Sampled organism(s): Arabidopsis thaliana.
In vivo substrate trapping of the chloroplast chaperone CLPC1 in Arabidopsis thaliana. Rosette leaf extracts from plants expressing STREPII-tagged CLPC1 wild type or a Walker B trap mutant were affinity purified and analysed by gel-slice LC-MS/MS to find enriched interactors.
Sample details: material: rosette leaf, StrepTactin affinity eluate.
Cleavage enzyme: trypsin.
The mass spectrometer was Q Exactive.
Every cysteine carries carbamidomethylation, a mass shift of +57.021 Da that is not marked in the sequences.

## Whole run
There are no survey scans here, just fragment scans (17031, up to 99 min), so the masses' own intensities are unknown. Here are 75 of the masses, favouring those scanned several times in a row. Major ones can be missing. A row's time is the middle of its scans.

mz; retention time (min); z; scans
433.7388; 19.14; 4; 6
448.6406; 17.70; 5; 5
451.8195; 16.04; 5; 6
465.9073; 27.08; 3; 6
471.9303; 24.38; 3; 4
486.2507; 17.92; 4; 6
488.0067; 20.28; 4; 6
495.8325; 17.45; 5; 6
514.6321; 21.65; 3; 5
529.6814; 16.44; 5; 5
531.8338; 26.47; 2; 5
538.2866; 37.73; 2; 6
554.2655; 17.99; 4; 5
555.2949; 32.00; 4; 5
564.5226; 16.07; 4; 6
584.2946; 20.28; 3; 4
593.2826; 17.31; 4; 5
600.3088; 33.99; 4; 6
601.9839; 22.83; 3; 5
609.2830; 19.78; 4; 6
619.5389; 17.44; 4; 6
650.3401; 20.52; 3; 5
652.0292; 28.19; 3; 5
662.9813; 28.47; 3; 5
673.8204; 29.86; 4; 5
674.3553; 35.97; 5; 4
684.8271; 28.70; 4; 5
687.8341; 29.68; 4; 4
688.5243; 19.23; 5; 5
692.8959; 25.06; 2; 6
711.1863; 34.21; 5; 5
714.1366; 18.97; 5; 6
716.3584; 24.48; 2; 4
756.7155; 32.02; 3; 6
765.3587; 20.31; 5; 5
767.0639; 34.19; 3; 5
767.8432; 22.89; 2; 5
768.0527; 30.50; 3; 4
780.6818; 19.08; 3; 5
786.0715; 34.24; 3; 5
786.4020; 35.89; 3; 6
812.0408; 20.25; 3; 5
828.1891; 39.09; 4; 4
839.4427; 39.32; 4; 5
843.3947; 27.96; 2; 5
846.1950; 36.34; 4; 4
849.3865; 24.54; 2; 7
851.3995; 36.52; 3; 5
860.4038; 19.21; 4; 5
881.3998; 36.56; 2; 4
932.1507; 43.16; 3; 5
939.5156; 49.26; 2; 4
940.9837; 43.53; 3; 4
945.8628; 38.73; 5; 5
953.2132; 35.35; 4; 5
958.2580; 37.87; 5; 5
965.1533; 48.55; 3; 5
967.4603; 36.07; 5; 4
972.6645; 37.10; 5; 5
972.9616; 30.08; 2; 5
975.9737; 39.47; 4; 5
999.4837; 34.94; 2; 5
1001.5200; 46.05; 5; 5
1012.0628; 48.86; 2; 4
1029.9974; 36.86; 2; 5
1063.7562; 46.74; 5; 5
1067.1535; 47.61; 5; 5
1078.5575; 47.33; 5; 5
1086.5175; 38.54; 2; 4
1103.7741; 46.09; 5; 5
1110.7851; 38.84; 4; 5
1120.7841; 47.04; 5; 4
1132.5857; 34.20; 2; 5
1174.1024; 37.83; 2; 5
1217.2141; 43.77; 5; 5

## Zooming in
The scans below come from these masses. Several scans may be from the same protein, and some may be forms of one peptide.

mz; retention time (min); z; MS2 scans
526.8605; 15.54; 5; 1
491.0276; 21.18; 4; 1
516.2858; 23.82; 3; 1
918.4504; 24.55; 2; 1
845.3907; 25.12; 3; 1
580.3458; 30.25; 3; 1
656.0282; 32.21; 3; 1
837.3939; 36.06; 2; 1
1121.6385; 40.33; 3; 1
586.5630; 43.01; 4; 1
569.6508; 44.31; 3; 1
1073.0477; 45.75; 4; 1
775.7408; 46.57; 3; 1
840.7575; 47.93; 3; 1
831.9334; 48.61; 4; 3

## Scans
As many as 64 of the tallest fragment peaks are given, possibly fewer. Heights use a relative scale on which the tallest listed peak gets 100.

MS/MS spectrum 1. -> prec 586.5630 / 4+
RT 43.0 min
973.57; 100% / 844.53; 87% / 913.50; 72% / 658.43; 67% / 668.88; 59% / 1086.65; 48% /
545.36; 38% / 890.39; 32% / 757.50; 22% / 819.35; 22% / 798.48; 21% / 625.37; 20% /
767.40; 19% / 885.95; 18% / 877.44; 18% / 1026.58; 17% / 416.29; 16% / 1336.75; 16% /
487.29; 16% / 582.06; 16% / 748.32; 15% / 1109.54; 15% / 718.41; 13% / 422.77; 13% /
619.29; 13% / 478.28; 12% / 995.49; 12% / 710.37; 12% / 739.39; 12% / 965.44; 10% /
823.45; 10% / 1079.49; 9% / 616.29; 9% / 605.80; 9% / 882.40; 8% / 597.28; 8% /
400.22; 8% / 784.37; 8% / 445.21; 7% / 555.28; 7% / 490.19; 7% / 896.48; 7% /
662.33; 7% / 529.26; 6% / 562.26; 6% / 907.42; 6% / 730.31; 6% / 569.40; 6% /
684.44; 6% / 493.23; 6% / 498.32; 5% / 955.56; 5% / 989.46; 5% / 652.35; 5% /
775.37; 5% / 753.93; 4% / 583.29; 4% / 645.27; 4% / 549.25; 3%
Possible peptides:
1. QYSEKEAAVSYLESVIEKLR selected as M+1 (0.99)
Protein: 26S proteasome non-ATPase regulatory subunit 13 homolog A (RPN9A, Q8RWF0)
Fragment ions: 973.57: y8 | 844.53: y7 | 658.43: y5 | 668.88: y11^2 | 1086.65: y9 | 890.39: b8-NH3 | 757.50: y6 | 819.35: b7-NH3 | 625.37: y10^2 | 416.29: y3 | 1336.75: y11 | 487.29: y8^2 | 582.06: precursor-NH3^4 | 748.32: b6-NH3 | 718.41: y12^2 | 422.77: y7^2 | 478.28: y8-H2O^2 | 784.37: b14-H2O^2 | 445.21: b8-H2O^2 | 490.19: b4-H2O | 907.42: b8 | 493.23: internal SYLE | 955.56: y8-H2O | 989.46: b9-NH3 | 753.93: y13^2

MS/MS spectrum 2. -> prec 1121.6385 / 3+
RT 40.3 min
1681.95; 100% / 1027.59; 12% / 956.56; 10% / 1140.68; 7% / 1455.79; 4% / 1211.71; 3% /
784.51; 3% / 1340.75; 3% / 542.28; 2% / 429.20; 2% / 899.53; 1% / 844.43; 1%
Possible peptides:
1. IPSPPGFPIIGNLHQLGELQHQSLWKLSKK (0.60)
Protein: Cytochrome P450 71B26 (CYP71B26, Q9LTL0), if the peptide is right
Fragment ions: 1681.95: b16

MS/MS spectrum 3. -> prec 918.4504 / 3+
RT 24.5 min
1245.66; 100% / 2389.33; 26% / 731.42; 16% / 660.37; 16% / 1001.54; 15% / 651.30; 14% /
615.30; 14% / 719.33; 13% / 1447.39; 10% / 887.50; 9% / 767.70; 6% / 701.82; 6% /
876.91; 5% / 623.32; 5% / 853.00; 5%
Possible peptides:
1. YCGQLQM[Oxidation]IQEQISNLEAQITDVR (0.55)
Protein: Keratin, type I cytoskeletal 9 (KRT9, P35527, Homo sapiens) (or a close relative), a common contaminant, if the peptide is right
Fragment ions: 1245.66: y11 | 731.42: y6 | 623.32: y11^2

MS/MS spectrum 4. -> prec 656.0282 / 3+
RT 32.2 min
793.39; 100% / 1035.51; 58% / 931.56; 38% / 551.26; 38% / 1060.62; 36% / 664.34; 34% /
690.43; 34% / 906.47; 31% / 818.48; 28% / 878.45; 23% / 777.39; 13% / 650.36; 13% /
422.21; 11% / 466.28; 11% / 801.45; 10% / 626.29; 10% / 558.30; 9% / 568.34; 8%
Possible peptides:
1. HGVQELEIELQSQLSKK (0.99)
Protein: Keratin, type I cytoskeletal 9 (KRT9, P35527, Homo sapiens) (or a close relative), a common contaminant
Fragment ions: 793.39: b7 | 1035.51: b9 | 931.56: y8 | 551.26: b5 | 1060.62: y9 | 664.34: b6 | 690.43: y6 | 906.47: b8 | 818.48: y7 | 650.36: precursor-NH3^3 | 422.21: b4 | 466.28: y8^2 | 801.45: y7-NH3

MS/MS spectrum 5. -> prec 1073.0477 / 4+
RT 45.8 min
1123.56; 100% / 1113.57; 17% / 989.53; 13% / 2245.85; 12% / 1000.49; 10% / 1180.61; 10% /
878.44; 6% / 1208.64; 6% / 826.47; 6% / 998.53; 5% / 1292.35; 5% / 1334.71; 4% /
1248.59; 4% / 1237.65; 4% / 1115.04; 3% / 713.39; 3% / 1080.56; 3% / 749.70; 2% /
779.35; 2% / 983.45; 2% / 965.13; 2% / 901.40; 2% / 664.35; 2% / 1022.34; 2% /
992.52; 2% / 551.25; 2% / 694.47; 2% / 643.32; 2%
Possible peptides: no peptide assigned

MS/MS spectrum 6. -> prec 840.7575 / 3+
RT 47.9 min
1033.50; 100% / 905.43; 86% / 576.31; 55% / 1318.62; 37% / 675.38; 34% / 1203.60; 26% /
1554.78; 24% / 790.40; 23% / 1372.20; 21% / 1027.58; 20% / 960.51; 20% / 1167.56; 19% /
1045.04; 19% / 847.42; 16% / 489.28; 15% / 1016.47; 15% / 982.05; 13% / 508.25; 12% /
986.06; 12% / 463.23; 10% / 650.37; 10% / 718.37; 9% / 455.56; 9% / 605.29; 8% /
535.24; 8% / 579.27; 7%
Possible peptides:
1. AAEIYGLEILEDGIQDDVSNVTR (0.99)
Protein: Arogenate dehydratase/prephenate dehydratase 6, chloroplastic (ADT6, Q9SGD6)
Fragment ions: 1033.50: y9 | 905.43: y8 | 576.31: y5 | 1318.62: y12 | 675.38: y6 | 1203.60: y11 | 790.40: y7 | 960.51: b9 | 847.42: b8 | 489.28: y4 | 1016.47: y9-NH3 | 508.25: y9-H2O^2 | 718.37: b7 | 605.29: b6

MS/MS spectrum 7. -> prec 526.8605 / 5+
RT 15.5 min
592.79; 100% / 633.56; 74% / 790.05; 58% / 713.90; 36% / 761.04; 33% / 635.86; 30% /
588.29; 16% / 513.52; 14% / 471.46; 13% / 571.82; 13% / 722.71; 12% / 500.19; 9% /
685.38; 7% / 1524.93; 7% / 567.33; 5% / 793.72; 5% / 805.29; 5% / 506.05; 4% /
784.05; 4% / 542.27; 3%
Possible peptides:
1. VYSDDERSDHGVQAGYRKPPTPR (0.90)
Protein: Expressed protein (PDE331, Q9ZU48)
Fragment ions: 790.05: y21^3 | 713.90: y13^2 | 761.04: y20^3 | 635.86: y11^2 | 571.82: y10^2 | 722.71: y19^3 | 685.38: y12^2 | 567.33: y5

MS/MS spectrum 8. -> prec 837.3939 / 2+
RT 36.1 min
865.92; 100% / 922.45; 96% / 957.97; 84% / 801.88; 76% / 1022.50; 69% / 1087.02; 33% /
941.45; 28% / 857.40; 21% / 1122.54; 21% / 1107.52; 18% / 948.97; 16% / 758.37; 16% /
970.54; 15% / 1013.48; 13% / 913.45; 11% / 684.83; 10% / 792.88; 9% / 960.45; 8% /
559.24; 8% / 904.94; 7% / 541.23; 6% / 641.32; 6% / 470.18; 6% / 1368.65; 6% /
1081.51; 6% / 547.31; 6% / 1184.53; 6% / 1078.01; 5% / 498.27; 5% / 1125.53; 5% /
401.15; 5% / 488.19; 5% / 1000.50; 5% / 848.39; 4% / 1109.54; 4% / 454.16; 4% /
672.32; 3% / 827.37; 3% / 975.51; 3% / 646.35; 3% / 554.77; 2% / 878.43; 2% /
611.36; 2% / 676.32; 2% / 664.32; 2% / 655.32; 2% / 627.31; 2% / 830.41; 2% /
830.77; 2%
Possible peptides: unidentified

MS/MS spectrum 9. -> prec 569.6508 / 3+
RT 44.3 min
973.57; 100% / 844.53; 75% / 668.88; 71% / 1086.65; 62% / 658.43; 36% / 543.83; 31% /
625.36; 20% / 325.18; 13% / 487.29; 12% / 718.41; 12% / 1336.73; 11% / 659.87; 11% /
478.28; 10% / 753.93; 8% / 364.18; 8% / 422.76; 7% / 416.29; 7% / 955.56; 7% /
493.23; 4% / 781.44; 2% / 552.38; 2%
Possible peptides:
1. EAAVSYLESVIEKLR (0.99)
Protein: 26S proteasome non-ATPase regulatory subunit 13 homolog A (RPN9A, Q8RWF0)
Fragment ions: 973.57: y8 | 844.53: y7 | 668.88: y11^2 | 1086.65: y9 | 658.43: y5 | 543.83: y9^2 | 625.36: y10^2 | 487.29: y8^2 | 718.41: y12^2 | 1336.73: y11 | 659.87: y11-H2O^2 | 478.28: y8-H2O^2 | 753.93: y13^2 | 422.76: y7^2 | 416.29: y3 | 955.56: y8-H2O | 493.23: internal SYLE

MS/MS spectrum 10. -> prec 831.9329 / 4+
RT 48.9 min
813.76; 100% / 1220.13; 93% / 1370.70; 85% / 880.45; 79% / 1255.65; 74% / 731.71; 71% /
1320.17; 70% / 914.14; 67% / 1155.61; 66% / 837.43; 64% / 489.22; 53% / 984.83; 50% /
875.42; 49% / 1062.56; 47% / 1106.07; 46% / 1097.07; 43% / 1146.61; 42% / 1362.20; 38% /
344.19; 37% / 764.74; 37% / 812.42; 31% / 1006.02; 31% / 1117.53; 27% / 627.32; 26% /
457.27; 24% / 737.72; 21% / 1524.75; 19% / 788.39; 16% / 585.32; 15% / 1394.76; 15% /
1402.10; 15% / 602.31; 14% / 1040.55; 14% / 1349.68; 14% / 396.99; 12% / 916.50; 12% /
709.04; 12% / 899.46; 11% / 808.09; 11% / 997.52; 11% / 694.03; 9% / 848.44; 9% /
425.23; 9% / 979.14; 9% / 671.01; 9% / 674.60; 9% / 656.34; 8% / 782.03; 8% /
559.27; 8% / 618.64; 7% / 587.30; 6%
Possible peptides:
1. ALRDQLDSW[Dioxidation]VDKVHTTLLSVEAETPDLVAA (0.40)
Protein: 26S proteasome non-ATPase regulatory subunit 13 homolog A (RPN9A, Q8RWF0), if the peptide is right
Fragment ions: 813.76: b21^3 | 1220.13: b21^2 | 1370.70: b24^2 | 880.45: b23^3 | 1255.65: b22^2 | 1320.17: b23^2 | 914.14: b24^3 | 1155.61: b20^2 | 837.43: b22^3 | 984.83: b26^3 | 1062.56: b18^2 | 1106.07: b19^2 | 1097.07: b19-H2O^2 | 1146.61: b20-H2O^2 | 1362.20: b24-NH3^2 | 812.42: b7 | 1006.02: b17^2 | 1117.53: b9 | 737.72: b19^3 | 1524.75: b27-NH3^2 | 585.32: y6 | 899.46: b8 | 997.52: b17-NH3^2 | 671.01: b17^3 | 559.27: b9^2

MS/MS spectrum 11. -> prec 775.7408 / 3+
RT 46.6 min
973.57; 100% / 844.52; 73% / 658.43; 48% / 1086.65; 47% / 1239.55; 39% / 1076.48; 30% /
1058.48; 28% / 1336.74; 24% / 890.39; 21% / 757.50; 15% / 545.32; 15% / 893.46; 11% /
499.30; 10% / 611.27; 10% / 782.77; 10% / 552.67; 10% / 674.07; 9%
Against scan 9, the neutral mass is about 618.27 Da heavier. The peaks in common include that scan's y5, y7, y8, y9 and y11.
Possible peptides:
1. [Gln->pyro-Glu]-QYSEKEAAVSYLESVIEKLR (0.90)
Protein: 26S proteasome non-ATPase regulatory subunit 13 homolog A (RPN9A, Q8RWF0)
Fragment ions: 973.57: y8 | 844.52: y7 | 658.43: y5 | 1086.65: y9 | 1239.55: b11 | 1076.48: b10 | 1058.48: b10-H2O | 1336.74: y11 | 890.39: b8 | 757.50: y6 | 611.27: b11-H2O^2

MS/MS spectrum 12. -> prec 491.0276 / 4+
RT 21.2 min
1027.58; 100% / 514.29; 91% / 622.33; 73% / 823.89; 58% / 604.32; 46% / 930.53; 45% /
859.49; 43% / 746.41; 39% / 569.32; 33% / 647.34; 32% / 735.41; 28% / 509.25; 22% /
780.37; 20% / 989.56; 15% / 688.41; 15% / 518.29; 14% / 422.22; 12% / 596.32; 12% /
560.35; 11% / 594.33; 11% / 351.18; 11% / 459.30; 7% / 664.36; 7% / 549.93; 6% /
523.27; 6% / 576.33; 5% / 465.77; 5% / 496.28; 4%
Possible peptides:
1. VHNASLIAQPALVENEKK (0.99)
Protein: 26S proteasome non-ATPase regulatory subunit 13 homolog A (RPN9A, Q8RWF0)
Fragment ions: 1027.58: y9 | 514.29: y9^2 | 622.33: b6 | 604.32: b6-H2O | 930.53: y8 | 859.49: y7 | 746.41: y6 | 569.32: y10-H2O^2 | 647.34: y5 | 735.41: b7 | 509.25: b5 | 518.29: y4 | 351.18: b3 | 465.77: y8^2

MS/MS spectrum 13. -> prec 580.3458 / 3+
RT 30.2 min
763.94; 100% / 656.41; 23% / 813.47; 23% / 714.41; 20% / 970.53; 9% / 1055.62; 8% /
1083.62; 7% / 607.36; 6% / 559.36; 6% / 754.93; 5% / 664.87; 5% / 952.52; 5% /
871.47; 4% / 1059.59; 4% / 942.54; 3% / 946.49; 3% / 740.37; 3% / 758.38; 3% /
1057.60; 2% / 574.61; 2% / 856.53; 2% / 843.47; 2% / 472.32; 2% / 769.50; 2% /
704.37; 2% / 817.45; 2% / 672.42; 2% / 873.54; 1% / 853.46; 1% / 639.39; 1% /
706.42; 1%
Possible peptides:
1. IVVVDRNSSLPSLIAR (0.99)
Protein: Expressed protein (PDE331, Q9ZU48)
Fragment ions: 763.94: y14^2 | 656.41: y6 | 813.47: y15^2 | 714.41: y13^2 | 970.53: b9 | 1055.62: a10 | 1083.62: b10 | 607.36: y11^2 | 559.36: y5 | 754.93: y14-H2O^2 | 664.87: y12^2 | 952.52: b9-H2O | 942.54: a9 | 1057.60: y10 | 856.53: y8 | 472.32: y4 | 769.50: y7 | 639.39: y6-NH3

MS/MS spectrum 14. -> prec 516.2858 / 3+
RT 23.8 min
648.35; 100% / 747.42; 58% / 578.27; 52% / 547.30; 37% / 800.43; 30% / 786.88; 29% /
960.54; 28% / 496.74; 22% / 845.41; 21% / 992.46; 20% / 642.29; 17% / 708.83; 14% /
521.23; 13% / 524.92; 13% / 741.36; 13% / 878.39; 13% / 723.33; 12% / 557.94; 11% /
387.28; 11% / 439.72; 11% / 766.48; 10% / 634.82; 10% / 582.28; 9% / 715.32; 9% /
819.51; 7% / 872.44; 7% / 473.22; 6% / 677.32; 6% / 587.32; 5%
Possible peptides:
1. TKGNSVGGVVTCIVR (0.90)
Protein: Chorismate synthase, chloroplastic (EMB1144, P57720)
Fragment ions: 648.35: y5 | 747.42: y6 | 547.30: y4 | 800.43: b9 | 960.54: y9 | 387.28: y3 | 587.32: b6

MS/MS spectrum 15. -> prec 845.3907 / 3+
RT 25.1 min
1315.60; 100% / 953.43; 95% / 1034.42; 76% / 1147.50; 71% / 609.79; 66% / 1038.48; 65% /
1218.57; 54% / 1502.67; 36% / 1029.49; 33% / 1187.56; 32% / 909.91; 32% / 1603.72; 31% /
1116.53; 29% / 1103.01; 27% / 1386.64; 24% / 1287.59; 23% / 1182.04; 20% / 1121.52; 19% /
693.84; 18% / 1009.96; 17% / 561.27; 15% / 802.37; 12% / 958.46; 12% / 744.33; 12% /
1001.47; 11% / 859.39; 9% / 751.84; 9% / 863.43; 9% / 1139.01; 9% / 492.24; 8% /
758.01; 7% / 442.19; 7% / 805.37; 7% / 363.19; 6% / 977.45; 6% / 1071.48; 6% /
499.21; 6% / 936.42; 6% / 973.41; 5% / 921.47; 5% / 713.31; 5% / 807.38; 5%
Possible peptides:
1. SRTTDGWDDLPAPSGGGGGGGGSAVSSK selected as M+1 (0.90)
Protein: Expressed protein (PDE331, Q9ZU48)
Fragment ions: 1315.60: b12 | 1034.42: b9 | 1147.50: b10 | 609.79: y16^2 | 1218.57: y16 | 1386.64: y18 | 1287.59: a12 | 1121.52: y15 | 693.84: y18^2 | 561.27: b5 | 958.46: y22^2 | 863.43: y11 | 977.45: y13 | 807.38: b16^2

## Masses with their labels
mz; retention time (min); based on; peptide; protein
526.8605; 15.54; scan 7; VYSDDERSDHGVQAGYRKPPTPR; PDE331
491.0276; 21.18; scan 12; VHNASLIAQPALVENEKK; RPN9A
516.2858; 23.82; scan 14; TKGNSVGGVVTCIVR; EMB1144
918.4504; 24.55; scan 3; YCGQLQM[Oxidation]IQEQISNLEAQITDVR (uncertain); KRT9 of Homo sapiens (or a close relative), a contaminant, if the peptide is right
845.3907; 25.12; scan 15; SRTTDGWDDLPAPSGGGGGGGGSAVSSK selected as M+1; PDE331
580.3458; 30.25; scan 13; IVVVDRNSSLPSLIAR; PDE331
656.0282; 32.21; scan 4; HGVQELEIELQSQLSKK; KRT9 of Homo sapiens (or a close relative), a contaminant
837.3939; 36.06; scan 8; not assigned; -
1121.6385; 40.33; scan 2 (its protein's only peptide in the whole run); IPSPPGFPIIGNLHQLGELQHQSLWKLSKK (uncertain); CYP71B26, if the peptide is right (rests on one peptide)
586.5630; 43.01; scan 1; QYSEKEAAVSYLESVIEKLR selected as M+1; RPN9A
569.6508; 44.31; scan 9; EAAVSYLESVIEKLR; RPN9A
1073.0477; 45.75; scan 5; not assigned; -
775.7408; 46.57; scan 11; [Gln->pyro-Glu]-QYSEKEAAVSYLESVIEKLR; RPN9A
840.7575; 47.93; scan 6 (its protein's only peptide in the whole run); AAEIYGLEILEDGIQDDVSNVTR; ADT6 (rests on one peptide)
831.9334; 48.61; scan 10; ALRDQLDSW[Dioxidation]VDKVHTTLLSVEAETPDLVAA (only a guess); RPN9A, if the peptide is right

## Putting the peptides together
- Scans 1, 9, 11 and 12: 3 peptides of 26S proteasome non-ATPase regulatory subunit 13 homolog A (RPN9A, Q8RWF0). These scans cover residues 85-104 and 259-276 of its 386 residues. Scan 10 may belong here too.
- Scans 7, 13 and 15: 3 peptides of Expressed protein (PDE331, Q9ZU48). These scans cover residues 47-74, 103-118 and 380-402 of its 720 residues.